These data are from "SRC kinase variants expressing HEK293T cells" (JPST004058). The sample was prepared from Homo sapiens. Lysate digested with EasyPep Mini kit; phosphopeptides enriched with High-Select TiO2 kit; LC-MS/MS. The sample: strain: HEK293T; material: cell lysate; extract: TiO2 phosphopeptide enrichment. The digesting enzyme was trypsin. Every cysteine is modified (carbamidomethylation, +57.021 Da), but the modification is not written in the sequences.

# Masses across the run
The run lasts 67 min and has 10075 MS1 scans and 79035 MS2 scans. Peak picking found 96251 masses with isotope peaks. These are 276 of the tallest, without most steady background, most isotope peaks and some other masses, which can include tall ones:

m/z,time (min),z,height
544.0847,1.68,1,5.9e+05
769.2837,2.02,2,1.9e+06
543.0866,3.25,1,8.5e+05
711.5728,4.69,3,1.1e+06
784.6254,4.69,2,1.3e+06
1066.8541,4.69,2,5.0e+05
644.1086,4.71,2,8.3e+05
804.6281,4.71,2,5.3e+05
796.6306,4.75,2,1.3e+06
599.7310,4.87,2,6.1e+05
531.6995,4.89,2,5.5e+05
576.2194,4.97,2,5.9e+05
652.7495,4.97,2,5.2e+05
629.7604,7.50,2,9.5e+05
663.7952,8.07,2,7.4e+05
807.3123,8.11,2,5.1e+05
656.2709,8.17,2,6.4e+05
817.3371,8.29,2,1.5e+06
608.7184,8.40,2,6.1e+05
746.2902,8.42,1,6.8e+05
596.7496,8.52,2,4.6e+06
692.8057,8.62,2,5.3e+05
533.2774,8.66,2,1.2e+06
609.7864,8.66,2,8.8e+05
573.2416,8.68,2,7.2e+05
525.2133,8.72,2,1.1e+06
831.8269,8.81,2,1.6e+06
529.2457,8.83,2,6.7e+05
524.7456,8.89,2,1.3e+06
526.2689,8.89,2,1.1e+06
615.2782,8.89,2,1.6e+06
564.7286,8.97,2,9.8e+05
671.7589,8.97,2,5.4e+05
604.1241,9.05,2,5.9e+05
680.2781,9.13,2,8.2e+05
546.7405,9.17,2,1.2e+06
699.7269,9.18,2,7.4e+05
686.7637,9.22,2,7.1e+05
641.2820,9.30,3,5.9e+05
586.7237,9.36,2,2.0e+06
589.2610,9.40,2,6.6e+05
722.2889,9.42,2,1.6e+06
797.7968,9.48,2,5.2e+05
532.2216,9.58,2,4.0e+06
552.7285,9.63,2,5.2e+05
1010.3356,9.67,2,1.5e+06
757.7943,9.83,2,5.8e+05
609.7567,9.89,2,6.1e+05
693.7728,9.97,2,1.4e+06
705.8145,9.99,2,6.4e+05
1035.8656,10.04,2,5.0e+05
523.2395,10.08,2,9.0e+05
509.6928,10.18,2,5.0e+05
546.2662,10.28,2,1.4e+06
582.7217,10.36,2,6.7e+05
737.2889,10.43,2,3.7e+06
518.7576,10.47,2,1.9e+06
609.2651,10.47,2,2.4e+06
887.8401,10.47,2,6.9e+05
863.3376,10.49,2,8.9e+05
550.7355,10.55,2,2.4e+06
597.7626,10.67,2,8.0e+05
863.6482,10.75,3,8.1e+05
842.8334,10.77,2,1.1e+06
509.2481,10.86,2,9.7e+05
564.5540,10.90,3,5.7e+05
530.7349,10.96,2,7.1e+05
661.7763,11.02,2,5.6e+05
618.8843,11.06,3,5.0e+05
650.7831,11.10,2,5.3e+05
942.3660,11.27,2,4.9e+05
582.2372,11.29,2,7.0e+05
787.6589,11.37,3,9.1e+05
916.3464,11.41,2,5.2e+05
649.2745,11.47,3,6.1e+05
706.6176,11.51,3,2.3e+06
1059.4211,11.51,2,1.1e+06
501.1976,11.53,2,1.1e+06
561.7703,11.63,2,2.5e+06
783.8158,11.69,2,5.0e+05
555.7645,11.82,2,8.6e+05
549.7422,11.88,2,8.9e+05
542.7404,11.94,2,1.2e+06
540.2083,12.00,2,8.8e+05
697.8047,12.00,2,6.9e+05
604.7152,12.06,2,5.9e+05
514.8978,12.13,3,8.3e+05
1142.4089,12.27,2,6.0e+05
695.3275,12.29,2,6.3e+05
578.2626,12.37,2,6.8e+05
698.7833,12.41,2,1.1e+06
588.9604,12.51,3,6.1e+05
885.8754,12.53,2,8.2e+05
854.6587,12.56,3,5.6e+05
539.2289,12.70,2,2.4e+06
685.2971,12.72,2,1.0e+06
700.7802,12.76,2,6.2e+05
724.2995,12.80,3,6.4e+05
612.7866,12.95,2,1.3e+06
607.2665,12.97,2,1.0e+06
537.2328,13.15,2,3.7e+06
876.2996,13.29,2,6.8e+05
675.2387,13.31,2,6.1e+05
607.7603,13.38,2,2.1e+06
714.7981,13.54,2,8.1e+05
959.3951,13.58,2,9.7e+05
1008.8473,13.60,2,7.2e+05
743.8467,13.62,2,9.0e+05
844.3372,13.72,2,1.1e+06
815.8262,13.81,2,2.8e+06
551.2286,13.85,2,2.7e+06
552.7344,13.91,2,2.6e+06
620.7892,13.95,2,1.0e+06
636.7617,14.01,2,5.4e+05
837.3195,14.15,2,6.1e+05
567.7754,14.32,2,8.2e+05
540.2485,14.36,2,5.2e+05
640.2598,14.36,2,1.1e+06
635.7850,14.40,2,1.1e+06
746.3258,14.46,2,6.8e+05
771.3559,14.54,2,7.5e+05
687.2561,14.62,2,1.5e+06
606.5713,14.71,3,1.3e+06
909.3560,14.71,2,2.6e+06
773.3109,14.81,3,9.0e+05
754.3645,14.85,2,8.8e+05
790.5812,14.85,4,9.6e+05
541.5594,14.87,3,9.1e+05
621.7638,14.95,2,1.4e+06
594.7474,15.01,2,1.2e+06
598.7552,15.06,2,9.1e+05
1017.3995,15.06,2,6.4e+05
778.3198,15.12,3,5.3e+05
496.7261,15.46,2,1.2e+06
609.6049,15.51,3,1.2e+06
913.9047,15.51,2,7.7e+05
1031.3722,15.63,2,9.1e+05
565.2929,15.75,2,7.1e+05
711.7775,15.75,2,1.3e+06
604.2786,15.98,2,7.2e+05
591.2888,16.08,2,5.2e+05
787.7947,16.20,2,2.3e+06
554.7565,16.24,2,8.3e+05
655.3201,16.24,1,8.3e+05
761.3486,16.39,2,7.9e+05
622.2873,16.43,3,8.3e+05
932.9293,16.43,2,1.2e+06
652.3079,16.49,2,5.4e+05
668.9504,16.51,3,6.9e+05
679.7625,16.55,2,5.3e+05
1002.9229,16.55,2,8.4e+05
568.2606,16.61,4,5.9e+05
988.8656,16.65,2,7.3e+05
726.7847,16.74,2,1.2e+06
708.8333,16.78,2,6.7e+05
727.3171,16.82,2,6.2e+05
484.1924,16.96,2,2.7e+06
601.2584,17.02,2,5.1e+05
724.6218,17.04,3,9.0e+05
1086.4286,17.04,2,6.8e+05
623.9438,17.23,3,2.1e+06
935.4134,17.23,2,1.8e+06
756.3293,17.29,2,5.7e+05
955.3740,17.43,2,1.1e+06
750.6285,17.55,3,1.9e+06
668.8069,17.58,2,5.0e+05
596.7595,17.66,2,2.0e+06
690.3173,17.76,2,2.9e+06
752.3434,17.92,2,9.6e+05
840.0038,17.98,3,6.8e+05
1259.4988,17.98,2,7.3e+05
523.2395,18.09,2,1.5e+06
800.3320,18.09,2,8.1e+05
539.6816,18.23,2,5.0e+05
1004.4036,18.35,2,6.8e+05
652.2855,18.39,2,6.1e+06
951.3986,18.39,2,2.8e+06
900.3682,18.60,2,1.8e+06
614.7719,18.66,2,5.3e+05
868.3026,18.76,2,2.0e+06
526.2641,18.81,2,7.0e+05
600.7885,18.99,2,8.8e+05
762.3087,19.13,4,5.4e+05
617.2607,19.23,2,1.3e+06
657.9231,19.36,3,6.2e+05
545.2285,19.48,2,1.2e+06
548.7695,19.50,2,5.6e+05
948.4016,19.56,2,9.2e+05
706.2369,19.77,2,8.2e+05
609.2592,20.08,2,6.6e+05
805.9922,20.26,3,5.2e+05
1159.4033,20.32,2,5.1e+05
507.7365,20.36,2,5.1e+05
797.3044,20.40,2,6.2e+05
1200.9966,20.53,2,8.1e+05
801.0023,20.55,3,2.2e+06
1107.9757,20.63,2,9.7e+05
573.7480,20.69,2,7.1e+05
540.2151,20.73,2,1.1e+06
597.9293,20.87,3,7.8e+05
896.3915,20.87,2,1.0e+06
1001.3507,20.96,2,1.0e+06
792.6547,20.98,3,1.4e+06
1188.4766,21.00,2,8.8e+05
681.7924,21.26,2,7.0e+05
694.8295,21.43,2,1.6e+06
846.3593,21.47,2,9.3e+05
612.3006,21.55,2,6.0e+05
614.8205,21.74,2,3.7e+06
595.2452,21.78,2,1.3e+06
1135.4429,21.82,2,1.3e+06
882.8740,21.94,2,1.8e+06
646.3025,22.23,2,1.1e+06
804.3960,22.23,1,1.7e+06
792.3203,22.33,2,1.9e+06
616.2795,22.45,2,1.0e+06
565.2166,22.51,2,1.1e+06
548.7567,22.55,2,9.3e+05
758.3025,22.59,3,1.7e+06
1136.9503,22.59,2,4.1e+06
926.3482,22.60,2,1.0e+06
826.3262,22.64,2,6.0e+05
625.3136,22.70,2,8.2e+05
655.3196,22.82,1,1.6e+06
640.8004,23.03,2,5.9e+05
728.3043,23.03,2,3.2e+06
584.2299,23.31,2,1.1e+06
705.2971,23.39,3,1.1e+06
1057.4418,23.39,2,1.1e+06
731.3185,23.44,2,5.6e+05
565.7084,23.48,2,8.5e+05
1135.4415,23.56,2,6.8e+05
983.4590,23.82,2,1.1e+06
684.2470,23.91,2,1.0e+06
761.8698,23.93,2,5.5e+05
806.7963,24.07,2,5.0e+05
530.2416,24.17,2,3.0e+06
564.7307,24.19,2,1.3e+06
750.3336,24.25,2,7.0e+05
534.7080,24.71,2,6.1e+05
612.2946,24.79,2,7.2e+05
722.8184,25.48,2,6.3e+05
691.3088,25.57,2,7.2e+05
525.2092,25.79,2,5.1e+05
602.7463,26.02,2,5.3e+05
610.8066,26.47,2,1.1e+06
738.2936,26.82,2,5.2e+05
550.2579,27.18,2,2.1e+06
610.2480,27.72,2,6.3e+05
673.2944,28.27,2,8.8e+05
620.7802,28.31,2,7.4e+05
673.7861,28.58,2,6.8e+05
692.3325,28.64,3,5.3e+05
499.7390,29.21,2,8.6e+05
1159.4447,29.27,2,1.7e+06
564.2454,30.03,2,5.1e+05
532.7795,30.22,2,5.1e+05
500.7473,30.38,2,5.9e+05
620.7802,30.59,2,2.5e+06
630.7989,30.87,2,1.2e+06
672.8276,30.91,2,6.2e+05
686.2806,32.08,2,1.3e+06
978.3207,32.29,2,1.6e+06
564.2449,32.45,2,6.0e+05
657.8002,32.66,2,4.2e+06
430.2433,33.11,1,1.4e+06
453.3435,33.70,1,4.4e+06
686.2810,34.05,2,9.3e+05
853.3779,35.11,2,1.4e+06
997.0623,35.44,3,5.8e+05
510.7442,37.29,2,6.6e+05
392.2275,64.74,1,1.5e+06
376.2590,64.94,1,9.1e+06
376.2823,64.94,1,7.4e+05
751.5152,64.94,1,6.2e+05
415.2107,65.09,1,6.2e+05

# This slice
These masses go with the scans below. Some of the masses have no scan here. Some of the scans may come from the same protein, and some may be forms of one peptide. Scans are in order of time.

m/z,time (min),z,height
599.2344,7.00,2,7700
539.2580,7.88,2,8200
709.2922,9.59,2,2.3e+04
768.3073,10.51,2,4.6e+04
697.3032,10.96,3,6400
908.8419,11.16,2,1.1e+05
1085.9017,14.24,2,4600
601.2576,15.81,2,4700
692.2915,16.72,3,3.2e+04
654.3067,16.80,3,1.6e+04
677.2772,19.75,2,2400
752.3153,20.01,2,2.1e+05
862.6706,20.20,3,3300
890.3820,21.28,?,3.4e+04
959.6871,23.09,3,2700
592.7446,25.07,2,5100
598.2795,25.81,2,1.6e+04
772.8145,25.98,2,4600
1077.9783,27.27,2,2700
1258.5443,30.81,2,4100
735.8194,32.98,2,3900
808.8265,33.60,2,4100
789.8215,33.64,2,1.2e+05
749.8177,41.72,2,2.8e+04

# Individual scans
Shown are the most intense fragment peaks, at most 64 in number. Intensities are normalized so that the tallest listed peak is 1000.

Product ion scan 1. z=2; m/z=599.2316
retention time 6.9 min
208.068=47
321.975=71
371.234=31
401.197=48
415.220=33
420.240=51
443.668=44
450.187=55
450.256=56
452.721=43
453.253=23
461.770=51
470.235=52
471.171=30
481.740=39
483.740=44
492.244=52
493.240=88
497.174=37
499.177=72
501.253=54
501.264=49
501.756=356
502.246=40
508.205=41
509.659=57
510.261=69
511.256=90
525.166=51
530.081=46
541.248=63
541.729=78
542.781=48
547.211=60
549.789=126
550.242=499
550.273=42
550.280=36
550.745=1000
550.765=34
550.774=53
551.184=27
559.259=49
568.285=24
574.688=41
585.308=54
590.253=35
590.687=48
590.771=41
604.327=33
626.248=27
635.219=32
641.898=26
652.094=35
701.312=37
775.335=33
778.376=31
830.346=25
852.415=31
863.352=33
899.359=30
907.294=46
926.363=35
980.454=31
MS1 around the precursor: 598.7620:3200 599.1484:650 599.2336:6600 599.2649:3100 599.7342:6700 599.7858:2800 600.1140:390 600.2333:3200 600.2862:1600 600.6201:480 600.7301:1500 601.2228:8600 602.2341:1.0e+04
Best match: unknown

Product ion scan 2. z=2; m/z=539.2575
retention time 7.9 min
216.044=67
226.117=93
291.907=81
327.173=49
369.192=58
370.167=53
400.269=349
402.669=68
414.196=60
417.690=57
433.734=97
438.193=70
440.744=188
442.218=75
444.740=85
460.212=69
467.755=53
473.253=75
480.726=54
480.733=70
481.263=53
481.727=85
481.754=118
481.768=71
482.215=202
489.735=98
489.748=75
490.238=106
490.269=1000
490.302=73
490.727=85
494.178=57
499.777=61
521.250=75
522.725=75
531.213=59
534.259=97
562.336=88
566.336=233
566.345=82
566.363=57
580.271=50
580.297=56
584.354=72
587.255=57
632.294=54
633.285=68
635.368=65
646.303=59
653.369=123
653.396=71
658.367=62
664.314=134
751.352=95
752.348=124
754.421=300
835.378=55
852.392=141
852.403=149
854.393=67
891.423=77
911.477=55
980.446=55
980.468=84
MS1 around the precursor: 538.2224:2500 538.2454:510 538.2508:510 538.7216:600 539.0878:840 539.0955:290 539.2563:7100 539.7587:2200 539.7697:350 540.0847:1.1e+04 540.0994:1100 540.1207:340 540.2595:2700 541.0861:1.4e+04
Best match: PQTSPS(ph)PKR
Est. probability: 99%
Assigned peaks:
mz,ion
226.117,b2
400.269,y3
414.196,b4
417.690,y7-H2O²⁺
481.727,y8-H2O²⁺
482.215,y8-NH3²⁺
490.269,precursor-H3PO4²⁺
490.727,y8²⁺
566.345,y5-H3PO4
580.271,b6-H3PO4
646.303,y5-H2O
653.369,y6-H3PO4
664.314,y5
751.352,y6
754.421,y7-H3PO4
835.378,y7-NH3
852.392,y7
980.446,y8

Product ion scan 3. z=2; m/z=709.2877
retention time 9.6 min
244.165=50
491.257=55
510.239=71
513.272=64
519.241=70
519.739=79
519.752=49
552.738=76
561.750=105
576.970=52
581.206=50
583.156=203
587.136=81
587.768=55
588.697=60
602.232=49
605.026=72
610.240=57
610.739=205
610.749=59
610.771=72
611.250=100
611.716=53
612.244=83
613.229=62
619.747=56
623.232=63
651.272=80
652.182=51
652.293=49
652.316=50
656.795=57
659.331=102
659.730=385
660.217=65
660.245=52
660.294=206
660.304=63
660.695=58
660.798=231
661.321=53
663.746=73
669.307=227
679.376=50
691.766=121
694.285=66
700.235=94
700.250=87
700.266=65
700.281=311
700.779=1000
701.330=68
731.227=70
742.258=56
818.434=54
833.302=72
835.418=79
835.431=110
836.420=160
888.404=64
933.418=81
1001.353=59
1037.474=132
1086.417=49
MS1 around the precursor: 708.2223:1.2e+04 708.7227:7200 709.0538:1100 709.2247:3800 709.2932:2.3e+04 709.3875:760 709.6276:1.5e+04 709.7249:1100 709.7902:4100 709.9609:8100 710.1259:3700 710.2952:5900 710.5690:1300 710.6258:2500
Best match: Y(ph)HSDFNRQDR
Est. probability: 90%
Assigned peaks:
mz,ion
510.239,y8-H2O²⁺
519.241,y8²⁺
519.739,y8²⁺+i
583.156,b4
587.768,y9²⁺
613.229,b9-H2O²⁺
660.294,precursor-H3PO4²⁺
660.798,precursor-H3PO4²⁺+i
700.281,precursor-H2O²⁺
700.779,precursor-NH3²⁺
835.418,y6
933.418,y7-NH3
1037.474,y8

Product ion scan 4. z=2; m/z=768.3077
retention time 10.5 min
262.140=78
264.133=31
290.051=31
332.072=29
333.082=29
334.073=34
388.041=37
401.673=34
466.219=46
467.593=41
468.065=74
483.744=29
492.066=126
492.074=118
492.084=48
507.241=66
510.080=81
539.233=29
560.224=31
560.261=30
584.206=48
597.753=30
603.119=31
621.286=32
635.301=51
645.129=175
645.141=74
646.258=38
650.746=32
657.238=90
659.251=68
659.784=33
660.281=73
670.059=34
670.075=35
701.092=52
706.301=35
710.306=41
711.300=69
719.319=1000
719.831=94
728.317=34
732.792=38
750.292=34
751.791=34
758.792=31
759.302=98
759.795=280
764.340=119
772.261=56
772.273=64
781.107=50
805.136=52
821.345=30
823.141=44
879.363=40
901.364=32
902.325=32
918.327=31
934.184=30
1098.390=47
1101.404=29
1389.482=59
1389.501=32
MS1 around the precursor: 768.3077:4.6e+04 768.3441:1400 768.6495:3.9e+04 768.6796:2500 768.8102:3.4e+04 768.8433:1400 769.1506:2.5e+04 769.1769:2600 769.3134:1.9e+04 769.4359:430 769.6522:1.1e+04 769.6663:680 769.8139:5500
Best match: FARS(ph)DDEQSSADK
Est. probability: 99%
Assigned peaks:
mz,ion
262.140,y2
507.241,y5
635.301,y6
646.258,b12-H3PO4²⁺
650.746,y11-NH3²⁺
657.238,b5
659.251,y11²⁺
719.319,precursor-H3PO4²⁺
759.302,precursor-H2O²⁺
759.795,precursor-NH3²⁺
764.340,y7
772.261,b6
879.363,y8
1098.390,b9-H2O
1389.501,b12

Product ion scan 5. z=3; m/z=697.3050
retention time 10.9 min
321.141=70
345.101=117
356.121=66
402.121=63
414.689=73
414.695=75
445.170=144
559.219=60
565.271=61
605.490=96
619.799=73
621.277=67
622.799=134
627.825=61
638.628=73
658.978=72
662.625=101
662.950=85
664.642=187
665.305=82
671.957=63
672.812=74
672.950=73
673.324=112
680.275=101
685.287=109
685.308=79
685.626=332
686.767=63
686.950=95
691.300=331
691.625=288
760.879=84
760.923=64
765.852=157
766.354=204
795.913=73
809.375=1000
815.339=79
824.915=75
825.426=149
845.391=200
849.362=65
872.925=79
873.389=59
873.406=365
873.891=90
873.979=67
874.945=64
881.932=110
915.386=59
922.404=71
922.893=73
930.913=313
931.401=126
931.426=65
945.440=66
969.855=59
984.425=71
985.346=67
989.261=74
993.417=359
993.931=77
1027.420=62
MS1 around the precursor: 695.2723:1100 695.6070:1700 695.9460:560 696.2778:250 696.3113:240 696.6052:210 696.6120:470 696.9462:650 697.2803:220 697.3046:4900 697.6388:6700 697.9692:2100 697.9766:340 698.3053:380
Best match: GDDGGASFVKSCT(ph)VHM(ox)LGR
Est. probability: 20%
Alternatives: GDDGGASFVKS(ph)CTVHM(ox)LGR, 20%; something unlisted, 60%
Same sequence; the site is what is uncertain.
Assigned peaks under the best match:
mz,ion
345.101,b4
402.121,b5
664.642,precursor-H3PO4³⁺
691.300,precursor-H2O³⁺
691.625,precursor-NH3³⁺
765.852,y12²⁺
766.354,y12²⁺+i
809.375,y13²⁺
845.391,y7-CH4SO
873.389,y15²⁺
873.891,y15²⁺+i

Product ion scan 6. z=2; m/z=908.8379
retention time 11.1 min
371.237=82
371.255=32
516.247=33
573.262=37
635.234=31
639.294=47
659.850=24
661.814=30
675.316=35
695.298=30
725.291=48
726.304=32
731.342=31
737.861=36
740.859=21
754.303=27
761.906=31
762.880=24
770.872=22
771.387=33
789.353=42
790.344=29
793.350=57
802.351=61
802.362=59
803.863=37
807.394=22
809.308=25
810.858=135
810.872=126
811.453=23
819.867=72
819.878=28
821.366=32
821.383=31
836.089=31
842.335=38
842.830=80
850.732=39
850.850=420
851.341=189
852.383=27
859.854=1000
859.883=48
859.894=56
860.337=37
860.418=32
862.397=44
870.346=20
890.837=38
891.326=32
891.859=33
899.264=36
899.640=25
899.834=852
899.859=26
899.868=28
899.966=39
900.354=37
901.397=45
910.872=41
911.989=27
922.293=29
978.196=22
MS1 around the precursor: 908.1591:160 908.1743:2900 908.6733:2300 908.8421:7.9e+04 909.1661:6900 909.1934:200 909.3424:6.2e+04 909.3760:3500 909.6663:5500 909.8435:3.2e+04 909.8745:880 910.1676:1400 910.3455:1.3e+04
Best match: EASRES(ph)S(ph)RDTS(ph)PVR
Est. probability: 15%
Alternatives: EAS(ph)RES(ph)SRDTS(ph)PVR, 5%; EAS(ph)RESS(ph)RDTS(ph)PVR, 5%; something unlisted, 75%
Same sequence; the site is what is uncertain.
Assigned peaks under the best match:
mz,ion
371.237,y3
573.262,b5
639.294,y5
754.303,y6
859.854,precursor-H3PO4²⁺
899.834,precursor-H2O²⁺

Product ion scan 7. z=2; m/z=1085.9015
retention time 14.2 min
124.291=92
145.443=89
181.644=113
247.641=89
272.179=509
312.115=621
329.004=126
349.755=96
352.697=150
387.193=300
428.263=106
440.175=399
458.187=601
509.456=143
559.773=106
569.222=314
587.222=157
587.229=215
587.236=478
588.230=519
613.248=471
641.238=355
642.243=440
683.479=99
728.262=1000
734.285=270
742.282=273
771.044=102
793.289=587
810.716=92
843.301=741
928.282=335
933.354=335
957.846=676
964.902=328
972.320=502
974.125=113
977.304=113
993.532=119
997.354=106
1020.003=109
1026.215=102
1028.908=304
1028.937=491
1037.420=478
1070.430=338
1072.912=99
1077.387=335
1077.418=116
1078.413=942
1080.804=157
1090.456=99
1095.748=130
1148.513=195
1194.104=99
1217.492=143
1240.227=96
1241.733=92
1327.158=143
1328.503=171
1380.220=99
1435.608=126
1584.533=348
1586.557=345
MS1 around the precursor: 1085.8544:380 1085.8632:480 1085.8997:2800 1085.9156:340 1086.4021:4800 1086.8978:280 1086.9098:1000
Best match: EQEAEPEEQEEDSSS(ph)DPR
Est. probability: 45%
Alternatives: EQEAEPEEQEEDS(ph)SSDPR, 25%; EQEAEPEEQEEDSS(ph)SDPR, 15%
Same sequence; the site is what is uncertain.
Assigned peaks under the best match:
mz,ion
387.193,y3
440.175,b4-H2O
458.187,b4
569.222,b5-H2O
587.229,b5
613.248,internal-PEEQE
641.238,y5
728.262,y6
742.282,internal-PEEQEE
843.301,y7
972.320,y8
1070.430,b9
1077.387,precursor-NH3²⁺
1328.503,b11

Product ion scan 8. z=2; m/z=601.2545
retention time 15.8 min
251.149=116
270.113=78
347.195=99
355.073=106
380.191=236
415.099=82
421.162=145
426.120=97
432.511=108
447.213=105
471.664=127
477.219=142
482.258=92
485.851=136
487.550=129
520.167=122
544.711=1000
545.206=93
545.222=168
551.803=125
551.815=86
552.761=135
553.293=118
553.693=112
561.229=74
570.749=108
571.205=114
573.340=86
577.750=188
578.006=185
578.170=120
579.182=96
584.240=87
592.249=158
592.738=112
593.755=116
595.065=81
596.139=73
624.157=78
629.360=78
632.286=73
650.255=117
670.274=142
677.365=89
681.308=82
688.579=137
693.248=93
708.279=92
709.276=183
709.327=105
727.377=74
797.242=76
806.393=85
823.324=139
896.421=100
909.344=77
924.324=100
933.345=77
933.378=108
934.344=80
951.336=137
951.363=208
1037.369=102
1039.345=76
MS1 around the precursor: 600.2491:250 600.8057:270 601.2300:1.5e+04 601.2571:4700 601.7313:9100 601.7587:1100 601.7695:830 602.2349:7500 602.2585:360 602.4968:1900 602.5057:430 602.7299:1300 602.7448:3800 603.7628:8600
Best match: IHENGY(ph)NFK
Est. probability: 95%
Assigned peaks:
mz,ion
251.149,b2
380.191,b3
415.099,internal-NGY(ph)
544.711,y8²⁺
592.249,precursor-H2O²⁺
592.738,precursor-NH3²⁺
708.279,y5
933.345,y7-H2O
934.344,y7-H2O+i
951.363,y7

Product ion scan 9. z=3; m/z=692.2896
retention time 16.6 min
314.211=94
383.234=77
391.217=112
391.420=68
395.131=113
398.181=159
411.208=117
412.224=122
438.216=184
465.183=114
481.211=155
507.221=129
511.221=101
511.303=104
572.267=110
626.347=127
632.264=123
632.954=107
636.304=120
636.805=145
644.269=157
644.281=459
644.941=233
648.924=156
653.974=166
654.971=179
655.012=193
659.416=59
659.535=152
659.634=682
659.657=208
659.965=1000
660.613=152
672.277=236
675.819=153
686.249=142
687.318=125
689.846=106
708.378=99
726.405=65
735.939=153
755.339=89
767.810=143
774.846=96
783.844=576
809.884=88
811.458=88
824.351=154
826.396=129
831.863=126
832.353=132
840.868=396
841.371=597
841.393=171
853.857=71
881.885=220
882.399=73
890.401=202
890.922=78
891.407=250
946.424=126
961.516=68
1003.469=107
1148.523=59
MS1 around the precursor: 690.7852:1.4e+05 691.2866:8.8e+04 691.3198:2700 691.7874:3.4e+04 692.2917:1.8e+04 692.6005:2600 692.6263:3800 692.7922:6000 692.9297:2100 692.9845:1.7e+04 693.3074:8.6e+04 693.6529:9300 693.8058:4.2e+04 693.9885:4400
Best match: S(ph)QVNGEAGSYEM(ox)TNQHVK
Est. probability: 90%
Assigned peaks:
mz,ion
383.234,y3
395.131,b3
481.211,internal-TNQH
511.303,y4
659.634,precursor-H3PO4³⁺
659.965,precursor-H3PO4³⁺+i
708.378,y6-H2O
755.339,y13²⁺
774.846,y14-H2O²⁺
783.844,y14²⁺
831.863,y15-H2O²⁺
832.353,y15-NH3²⁺
840.868,y15²⁺
841.371,y15²⁺+i
881.885,y16-NH3²⁺
890.401,y16²⁺
1148.523,y9-NH3

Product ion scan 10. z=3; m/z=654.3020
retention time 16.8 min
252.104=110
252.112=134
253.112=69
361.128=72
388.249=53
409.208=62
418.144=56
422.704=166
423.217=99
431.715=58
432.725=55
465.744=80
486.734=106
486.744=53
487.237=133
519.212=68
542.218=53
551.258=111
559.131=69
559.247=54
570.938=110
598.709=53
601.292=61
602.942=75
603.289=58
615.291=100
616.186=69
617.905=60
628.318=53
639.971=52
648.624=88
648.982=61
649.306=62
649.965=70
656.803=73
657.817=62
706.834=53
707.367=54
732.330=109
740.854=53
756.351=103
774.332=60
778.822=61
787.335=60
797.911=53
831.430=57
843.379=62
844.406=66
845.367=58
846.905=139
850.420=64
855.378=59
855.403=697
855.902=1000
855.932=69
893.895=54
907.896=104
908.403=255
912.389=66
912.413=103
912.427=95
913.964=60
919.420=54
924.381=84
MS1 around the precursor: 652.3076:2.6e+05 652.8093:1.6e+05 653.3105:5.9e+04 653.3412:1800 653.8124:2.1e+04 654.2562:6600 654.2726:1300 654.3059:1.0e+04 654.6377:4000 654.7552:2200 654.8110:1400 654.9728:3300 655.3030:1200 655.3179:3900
Best match: HNPTVTGHQEQTY(ph)LQK
Est. probability: 90%
Alternatives: HNPTVTGHQEQT(ph)YLQK, 5%
Same sequence; the site is what is uncertain.
Assigned peaks under the best match:
mz,ion
252.112,b2
388.249,y3
422.704,b8²⁺
486.734,b9²⁺
551.258,b10²⁺
559.247,y8²⁺
615.291,b11²⁺
648.624,precursor-NH3³⁺
656.803,b12-H2O²⁺
732.330,y5
756.351,y12²⁺
778.822,b13-NH3²⁺
787.335,b13²⁺
843.379,y6-NH3
844.406,b8
855.403,y14²⁺
855.902,y14²⁺+i
907.896,b15²⁺
912.413,y15²⁺

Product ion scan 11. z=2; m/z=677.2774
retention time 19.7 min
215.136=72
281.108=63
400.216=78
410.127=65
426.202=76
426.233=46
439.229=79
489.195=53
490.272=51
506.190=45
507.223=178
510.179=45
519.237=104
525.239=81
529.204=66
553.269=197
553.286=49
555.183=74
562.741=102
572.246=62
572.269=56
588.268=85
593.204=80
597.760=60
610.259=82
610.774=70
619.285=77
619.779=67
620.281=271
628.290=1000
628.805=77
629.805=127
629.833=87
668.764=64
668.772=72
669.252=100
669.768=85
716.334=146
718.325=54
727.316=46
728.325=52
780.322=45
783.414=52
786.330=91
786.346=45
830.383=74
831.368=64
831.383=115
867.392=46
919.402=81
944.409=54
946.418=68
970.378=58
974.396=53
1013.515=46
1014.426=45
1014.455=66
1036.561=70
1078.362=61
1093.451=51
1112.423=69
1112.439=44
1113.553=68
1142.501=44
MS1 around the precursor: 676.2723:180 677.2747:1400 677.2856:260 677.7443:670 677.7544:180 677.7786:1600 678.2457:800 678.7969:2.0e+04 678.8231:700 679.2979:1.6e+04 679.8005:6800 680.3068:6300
Best match: LES(ph)NNYNTYR
Est. probability: 99%
Assigned peaks:
mz,ion
215.136,a2
410.127,b3
426.202,b4-H3PO4
439.229,y3
507.223,y8-H3PO4²⁺
553.269,y4
628.290,precursor-H3PO4²⁺
668.764,precursor-NH3²⁺
716.334,y5
830.383,y6
944.409,y7
1142.501,y9-H3PO4

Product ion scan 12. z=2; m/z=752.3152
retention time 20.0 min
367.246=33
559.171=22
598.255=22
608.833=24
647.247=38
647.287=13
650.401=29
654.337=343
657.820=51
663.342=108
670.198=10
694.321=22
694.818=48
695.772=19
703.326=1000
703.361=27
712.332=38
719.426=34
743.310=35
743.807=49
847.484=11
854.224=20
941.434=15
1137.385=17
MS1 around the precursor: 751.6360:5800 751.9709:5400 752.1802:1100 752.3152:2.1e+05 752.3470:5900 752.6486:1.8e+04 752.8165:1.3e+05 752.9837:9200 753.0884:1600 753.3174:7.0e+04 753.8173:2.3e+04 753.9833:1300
Best match: IPRPSVS(ph)QGCS(ph)R
Est. probability: 98%
Assigned peaks:
mz,ion
367.246,b3
559.171,y4
598.255,y10-H3PO4²⁺
647.247,y10²⁺
650.401,b6
670.198,y5-NH3
695.772,y11²⁺
703.326,precursor-H3PO4²⁺
719.426,b7-H3PO4
743.310,precursor-H2O²⁺
743.807,precursor-NH3²⁺
847.484,b8-H3PO4
854.224,y6
1137.385,y9

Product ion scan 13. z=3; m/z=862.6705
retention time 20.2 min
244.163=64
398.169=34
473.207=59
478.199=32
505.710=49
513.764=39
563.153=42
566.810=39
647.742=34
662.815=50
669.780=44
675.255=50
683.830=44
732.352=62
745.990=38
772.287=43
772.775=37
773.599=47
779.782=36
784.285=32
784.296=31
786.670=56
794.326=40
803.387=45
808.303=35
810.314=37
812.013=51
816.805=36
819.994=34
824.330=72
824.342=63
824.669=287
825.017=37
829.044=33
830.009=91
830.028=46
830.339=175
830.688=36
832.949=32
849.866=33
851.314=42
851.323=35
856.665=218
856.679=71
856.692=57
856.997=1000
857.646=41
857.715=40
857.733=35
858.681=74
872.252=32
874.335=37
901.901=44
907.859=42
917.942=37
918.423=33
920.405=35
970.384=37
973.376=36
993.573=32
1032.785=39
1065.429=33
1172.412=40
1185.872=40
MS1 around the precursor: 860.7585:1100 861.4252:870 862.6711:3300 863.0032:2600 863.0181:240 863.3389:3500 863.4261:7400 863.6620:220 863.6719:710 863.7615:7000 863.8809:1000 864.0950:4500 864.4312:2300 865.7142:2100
Best match: QES(ph)CS(ph)PHHPQVLAQQGSGSS(ph)PK
Est. probability: 30%
Alternatives: QES(ph)CS(ph)PHHPQVLAQQGS(ph)GSSPK, 10%; QES(ph)CS(ph)PHHPQVLAQQGSGS(ph)SPK, 5%; something unlisted, 55%
Same sequence; the site is what is uncertain.
Assigned peaks under the best match:
mz,ion
244.163,y2
478.199,y9²⁺
675.255,b11-H3PO4²⁺
683.830,y13²⁺
732.352,y14²⁺
772.287,b12-NH3²⁺
810.314,y8-NH3
830.009,precursor-H3PO4³⁺
830.339,precursor-H3PO4³⁺+i
856.665,precursor-H2O³⁺
856.997,precursor-NH3³⁺
917.942,y17²⁺

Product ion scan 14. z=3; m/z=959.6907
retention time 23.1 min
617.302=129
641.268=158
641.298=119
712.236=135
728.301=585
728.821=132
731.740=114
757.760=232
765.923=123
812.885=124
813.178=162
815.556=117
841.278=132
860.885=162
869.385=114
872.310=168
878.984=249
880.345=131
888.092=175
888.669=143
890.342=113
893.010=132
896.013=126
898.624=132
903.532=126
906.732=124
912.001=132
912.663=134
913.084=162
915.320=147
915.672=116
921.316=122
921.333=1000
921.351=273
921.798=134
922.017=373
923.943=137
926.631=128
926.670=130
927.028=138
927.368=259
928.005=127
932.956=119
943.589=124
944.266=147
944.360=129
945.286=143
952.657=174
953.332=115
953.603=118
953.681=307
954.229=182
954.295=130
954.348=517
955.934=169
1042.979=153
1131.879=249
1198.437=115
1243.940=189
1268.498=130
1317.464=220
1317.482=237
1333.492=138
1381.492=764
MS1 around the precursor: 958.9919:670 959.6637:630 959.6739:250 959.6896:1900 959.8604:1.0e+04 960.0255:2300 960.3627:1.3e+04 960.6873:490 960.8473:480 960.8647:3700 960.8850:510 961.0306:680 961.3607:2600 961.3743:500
Best match: DTHEDHDTS(ph)TENTDESNHDPQFEP
Est. probability: 20%
Alternatives: DT(ph)HEDHDTSTENTDESNHDPQFEP, 15%; DTHEDHDT(ph)STENTDESNHDPQFEP, 10%; DTHEDHDTST(ph)ENTDESNHDPQFEP, 5%; something unlisted, 50%
Same sequence; the site is what is uncertain.
Assigned peaks under the best match:
mz,ion
617.302,y5
731.740,b12²⁺
869.385,y7
880.345,y15²⁺
927.028,precursor-H3PO4³⁺
927.368,precursor-H3PO4³⁺+i
953.681,precursor-H2O³⁺
1381.492,b23²⁺

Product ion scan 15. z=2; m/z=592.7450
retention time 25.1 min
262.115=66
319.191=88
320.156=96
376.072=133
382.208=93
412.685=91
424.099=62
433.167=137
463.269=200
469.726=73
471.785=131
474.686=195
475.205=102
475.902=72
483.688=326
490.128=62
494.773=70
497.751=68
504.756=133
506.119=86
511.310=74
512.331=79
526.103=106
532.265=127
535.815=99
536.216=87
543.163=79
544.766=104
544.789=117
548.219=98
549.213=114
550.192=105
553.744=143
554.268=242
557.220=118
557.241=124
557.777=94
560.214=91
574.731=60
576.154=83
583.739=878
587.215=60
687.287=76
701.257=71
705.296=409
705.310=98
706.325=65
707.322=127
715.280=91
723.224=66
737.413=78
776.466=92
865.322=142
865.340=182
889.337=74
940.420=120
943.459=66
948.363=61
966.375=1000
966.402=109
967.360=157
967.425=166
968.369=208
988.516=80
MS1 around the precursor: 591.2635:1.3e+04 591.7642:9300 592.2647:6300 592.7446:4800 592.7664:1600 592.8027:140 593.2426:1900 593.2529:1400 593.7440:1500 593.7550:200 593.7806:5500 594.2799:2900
Best match: AFTCY(ph)SSLR
Est. probability: 99%
Assigned peaks:
mz,ion
320.156,b3
433.167,y6²⁺
474.686,y7-H2O²⁺
483.688,y7²⁺
548.219,y8-H2O²⁺
557.220,y8²⁺
583.739,precursor-H2O²⁺
687.287,y5-H2O
705.296,y5
723.224,b5
865.322,y6
948.363,y7-H2O
966.375,y7

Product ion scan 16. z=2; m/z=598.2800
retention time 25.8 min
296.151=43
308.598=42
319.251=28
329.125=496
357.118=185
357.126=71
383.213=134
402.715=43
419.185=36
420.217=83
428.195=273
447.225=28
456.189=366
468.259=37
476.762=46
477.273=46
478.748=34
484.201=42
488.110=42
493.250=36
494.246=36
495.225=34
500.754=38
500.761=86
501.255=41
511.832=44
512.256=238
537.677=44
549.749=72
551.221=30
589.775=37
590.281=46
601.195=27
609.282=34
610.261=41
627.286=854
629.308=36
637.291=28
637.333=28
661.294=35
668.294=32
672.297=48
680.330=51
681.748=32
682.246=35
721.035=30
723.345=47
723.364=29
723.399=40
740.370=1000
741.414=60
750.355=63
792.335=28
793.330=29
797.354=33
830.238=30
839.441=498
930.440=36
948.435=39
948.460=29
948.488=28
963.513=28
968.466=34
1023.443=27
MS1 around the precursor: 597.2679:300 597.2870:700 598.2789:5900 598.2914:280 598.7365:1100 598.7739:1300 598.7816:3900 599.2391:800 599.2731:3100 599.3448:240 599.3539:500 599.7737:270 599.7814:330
Best match: Y(ph)LVIDEAHR
Est. probability: 99%
Assigned peaks:
mz,ion
329.125,a2
357.118,b2
383.213,y3
420.217,y7²⁺
428.195,a3
456.189,b3
468.259,y8-NH3²⁺
476.762,y8²⁺
494.246,y4-H2O
495.225,y4-NH3
512.256,y4
589.775,precursor-NH3²⁺
590.281,precursor-NH3²⁺+i
609.282,y5-H2O
610.261,y5-NH3
627.286,y5
723.345,y6-NH3
740.370,y6
839.441,y7

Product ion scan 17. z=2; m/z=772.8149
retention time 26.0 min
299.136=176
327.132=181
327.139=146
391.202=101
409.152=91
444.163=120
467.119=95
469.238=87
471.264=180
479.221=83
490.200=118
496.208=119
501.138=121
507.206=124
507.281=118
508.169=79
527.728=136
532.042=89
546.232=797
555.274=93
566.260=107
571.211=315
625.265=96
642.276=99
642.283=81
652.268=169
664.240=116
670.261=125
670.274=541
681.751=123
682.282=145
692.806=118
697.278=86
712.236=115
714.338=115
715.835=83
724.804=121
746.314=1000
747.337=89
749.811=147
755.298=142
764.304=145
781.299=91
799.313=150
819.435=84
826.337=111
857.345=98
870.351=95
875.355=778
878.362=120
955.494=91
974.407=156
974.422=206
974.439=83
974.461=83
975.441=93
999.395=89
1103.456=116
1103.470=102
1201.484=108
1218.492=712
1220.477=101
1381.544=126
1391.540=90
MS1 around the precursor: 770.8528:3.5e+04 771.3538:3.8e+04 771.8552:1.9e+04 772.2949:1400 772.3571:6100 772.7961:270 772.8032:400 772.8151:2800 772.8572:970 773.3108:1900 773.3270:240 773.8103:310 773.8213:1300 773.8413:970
Best match: YYDEVEAEGY(ph)VK
Est. probability: 99%
Assigned peaks:
mz,ion
299.136,a2
327.132,b2
501.138,internal-AEGY(ph)
507.206,internal-YDEV
546.232,y4
571.211,b4
642.276,a5
652.268,b5-H2O
670.274,b5
682.282,y11-H2O²⁺
746.314,y6
764.304,precursor-NH3²⁺
781.299,b6-H2O
799.313,b6
857.345,y7-H2O
870.351,b7
875.355,y7
974.422,y8
999.395,b8
1103.470,y9
1218.492,y10
1381.544,y11

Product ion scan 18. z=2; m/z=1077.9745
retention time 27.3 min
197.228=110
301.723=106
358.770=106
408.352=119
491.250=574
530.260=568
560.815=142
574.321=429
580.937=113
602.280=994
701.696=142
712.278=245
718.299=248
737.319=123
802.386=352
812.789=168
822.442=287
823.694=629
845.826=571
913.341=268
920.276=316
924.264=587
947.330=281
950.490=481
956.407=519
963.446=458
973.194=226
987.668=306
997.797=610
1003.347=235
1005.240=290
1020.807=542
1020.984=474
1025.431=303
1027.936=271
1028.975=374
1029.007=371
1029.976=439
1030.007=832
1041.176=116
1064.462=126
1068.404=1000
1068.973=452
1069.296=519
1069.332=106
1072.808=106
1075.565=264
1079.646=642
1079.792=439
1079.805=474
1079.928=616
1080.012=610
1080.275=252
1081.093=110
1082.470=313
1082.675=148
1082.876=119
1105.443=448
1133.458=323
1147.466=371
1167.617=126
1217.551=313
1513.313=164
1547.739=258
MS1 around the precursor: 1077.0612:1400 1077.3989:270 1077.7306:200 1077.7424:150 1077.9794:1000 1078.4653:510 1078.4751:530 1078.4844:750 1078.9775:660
Best match: no confident match

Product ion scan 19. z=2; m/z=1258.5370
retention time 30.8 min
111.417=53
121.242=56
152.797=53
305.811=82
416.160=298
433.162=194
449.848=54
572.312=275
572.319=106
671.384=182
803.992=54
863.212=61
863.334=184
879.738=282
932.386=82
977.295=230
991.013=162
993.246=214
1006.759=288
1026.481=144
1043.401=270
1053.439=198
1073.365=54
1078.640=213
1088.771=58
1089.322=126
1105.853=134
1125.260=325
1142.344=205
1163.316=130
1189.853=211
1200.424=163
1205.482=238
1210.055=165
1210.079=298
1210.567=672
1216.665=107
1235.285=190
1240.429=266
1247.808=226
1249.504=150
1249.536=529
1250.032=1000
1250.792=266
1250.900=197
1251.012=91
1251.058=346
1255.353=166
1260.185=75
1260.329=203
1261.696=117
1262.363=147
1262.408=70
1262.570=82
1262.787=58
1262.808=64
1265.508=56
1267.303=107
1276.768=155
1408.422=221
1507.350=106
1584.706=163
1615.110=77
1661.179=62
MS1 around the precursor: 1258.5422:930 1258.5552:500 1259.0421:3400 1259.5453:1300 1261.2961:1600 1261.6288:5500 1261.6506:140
Best match: EESSELEQPFAQDTSS(ph)VGPDRK
Est. probability: 30%
Alternatives: EESSELEQPFAQDTS(ph)SVGPDRK, 15%; EESSELEQPFAQDT(ph)SSVGPDRK, 15%; something unlisted, 40%
Same sequence; the site is what is uncertain.
Assigned peaks under the best match:
mz,ion
433.162,b4
572.312,y5
671.384,y6
932.386,b8
1026.481,y9
1249.536,precursor-H2O²⁺
1250.032,precursor-NH3²⁺
1584.706,y14

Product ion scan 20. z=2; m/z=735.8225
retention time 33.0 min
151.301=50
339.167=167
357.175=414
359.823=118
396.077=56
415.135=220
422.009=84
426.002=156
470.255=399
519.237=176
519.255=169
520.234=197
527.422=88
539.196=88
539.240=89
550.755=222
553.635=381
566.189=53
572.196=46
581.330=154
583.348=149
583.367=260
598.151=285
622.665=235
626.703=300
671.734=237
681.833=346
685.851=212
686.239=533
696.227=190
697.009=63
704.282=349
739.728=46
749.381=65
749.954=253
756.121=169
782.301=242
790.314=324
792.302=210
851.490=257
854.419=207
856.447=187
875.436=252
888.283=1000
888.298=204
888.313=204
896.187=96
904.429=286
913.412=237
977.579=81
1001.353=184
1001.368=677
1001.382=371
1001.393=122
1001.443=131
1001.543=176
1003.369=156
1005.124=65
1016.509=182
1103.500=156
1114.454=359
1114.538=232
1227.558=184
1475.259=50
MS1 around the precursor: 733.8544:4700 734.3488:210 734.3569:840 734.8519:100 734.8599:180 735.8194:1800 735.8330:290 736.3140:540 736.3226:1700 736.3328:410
Best match: ENLLLSDS(ph)PSCR
Est. probability: 90%
Alternatives: ENLLLS(ph)DSPSCR, 5%
Same sequence; the site is what is uncertain.
Assigned peaks under the best match:
mz,ion
339.167,b3-H2O
357.175,b3
470.255,b4
519.237,y4
583.348,b5
686.239,y5
790.314,y7-H3PO4
854.419,b8-H3PO4
888.298,y7
1001.382,y8
1114.454,y9
1227.558,y10

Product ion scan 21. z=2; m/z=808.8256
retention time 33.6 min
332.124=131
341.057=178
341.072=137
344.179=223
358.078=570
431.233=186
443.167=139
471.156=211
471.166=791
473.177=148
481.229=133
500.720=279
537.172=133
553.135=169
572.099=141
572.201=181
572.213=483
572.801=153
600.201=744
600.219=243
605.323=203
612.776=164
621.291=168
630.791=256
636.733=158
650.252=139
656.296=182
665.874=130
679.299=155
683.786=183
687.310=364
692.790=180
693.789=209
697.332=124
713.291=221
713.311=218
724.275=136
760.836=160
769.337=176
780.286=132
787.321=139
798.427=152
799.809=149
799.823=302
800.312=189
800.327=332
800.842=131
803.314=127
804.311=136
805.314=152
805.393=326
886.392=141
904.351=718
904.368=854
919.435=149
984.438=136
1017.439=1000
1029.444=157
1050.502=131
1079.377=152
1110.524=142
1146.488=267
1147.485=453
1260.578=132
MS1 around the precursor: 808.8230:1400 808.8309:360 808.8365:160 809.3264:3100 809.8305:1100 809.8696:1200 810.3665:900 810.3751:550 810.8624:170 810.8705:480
Best match: Y(ph)NLELTY(ph)EHFK
Est. probability: 99%
Assigned peaks:
mz,ion
341.057,b2-NH3
344.179,internal-ELT
358.078,b2
431.233,y3
443.167,a3
471.166,b3
500.720,y7-NH3²⁺
572.213,a4
600.201,b4
621.291,y9-H2O²⁺
687.310,y10²⁺
713.291,b5
799.823,precursor-H2O²⁺
800.312,precursor-NH3²⁺
800.327,precursor-H2O²⁺+i
803.314,y5
904.368,y6
1017.439,y7
1146.488,y8

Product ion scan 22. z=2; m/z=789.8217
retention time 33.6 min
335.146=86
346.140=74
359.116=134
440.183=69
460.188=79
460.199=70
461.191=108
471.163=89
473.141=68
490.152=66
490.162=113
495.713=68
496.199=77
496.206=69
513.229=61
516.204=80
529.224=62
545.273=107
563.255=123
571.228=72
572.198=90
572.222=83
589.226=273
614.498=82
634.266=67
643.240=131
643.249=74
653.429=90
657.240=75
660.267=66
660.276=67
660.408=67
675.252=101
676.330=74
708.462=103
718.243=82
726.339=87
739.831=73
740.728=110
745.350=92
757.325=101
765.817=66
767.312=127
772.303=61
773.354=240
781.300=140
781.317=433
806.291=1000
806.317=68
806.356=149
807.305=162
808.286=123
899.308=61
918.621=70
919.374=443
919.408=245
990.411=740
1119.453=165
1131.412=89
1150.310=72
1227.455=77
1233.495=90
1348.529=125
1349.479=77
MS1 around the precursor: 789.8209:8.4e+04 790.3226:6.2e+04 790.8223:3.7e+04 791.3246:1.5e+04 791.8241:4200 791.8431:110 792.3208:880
Best match: GM(ox)PTGEAMVAFES(ph)R
Est. probability: 90%
Assigned peaks:
mz,ion
460.188,b5
471.163,y3
495.713,y8²⁺
571.228,b6-H2O
589.226,b6
660.267,b7
781.300,precursor-NH3²⁺
919.374,y7
990.411,y8
1119.453,y9

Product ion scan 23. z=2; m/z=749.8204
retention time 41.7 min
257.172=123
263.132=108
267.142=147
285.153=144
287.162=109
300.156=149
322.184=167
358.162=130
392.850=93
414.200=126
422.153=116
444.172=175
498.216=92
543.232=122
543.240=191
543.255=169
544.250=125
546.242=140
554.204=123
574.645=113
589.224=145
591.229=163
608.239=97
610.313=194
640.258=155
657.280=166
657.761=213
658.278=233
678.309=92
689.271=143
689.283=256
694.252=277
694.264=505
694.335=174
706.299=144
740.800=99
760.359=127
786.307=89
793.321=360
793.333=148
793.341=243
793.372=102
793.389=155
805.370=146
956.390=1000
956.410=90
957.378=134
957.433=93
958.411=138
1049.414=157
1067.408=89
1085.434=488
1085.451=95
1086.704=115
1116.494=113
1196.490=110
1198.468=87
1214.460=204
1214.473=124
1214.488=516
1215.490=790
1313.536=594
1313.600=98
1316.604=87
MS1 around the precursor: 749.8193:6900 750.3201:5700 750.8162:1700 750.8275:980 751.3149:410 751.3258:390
Best match: NAVEEYVY(ph)EFR
Est. probability: 99%
Assigned peaks:
mz,ion
267.142,b3-H2O
285.153,b3
300.156,internal-AVE
322.184,y2
358.162,internal-VEE
414.200,b4
422.153,internal-EEY
543.240,b5
657.280,y9²⁺
678.309,a6
689.283,b6-NH3
694.264,y4
706.299,b6
740.800,precursor-H2O²⁺
793.333,y5
805.370,b7
956.390,y6
1067.408,y7-H2O
1085.434,y7
1196.490,y8-H2O
1214.473,y8
1313.536,y9

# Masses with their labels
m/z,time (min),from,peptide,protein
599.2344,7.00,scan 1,no label,-
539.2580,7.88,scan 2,PQTSPS(ph)PKR,CAP1
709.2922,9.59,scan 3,Y(ph)HSDFNRQDR,SAFB
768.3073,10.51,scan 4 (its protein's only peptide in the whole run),FARS(ph)DDEQSSADK,ARNT (rests on one peptide)
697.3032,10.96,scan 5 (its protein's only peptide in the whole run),GDDGGASFVKSCT(ph)VHM(ox)LGR (only a guess),"ZNF304, if the peptide is right (rests on one peptide)"
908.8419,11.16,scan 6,EASRES(ph)S(ph)RDTS(ph)PVR (only a guess),"CLASP2, if the peptide is right"
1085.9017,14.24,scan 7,EQEAEPEEQEEDSSS(ph)DPR (site uncertain),MFAP1
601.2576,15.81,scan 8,IHENGY(ph)NFK,NEK7 (or a close relative)
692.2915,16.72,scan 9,S(ph)QVNGEAGSYEM(ox)TNQHVK,CTDSPL2
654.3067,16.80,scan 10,HNPTVTGHQEQTY(ph)LQK (site uncertain),LARP4
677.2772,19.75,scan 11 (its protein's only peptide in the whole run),LES(ph)NNYNTYR,FGF2 (rests on one peptide)
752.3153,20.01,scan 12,IPRPSVS(ph)QGCS(ph)R,CLASP2
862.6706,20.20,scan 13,QES(ph)CS(ph)PHHPQVLAQQGSGSS(ph)PK (only a guess),"ZNF687, if the peptide is right"
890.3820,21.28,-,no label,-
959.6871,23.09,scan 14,DTHEDHDTS(ph)TENTDESNHDPQFEP (only a guess),"RANBP1, if the peptide is right"
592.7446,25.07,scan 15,AFTCY(ph)SSLR,ZNF77
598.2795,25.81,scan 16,Y(ph)LVIDEAHR,SMARCA5 (or a close relative)
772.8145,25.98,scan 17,YYDEVEAEGY(ph)VK,USP11
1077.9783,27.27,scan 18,no label,-
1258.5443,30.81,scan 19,EESSELEQPFAQDTSS(ph)VGPDRK (only a guess),"SAFB (or a close relative), if the peptide is right"
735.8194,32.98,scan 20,ENLLLSDS(ph)PSCR (site uncertain),ROCK2
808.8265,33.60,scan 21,Y(ph)NLELTY(ph)EHFK,TRMT5
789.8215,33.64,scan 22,GM(ox)PTGEAMVAFES(ph)R,RBM12
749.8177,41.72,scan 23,NAVEEYVY(ph)EFR,HSPH1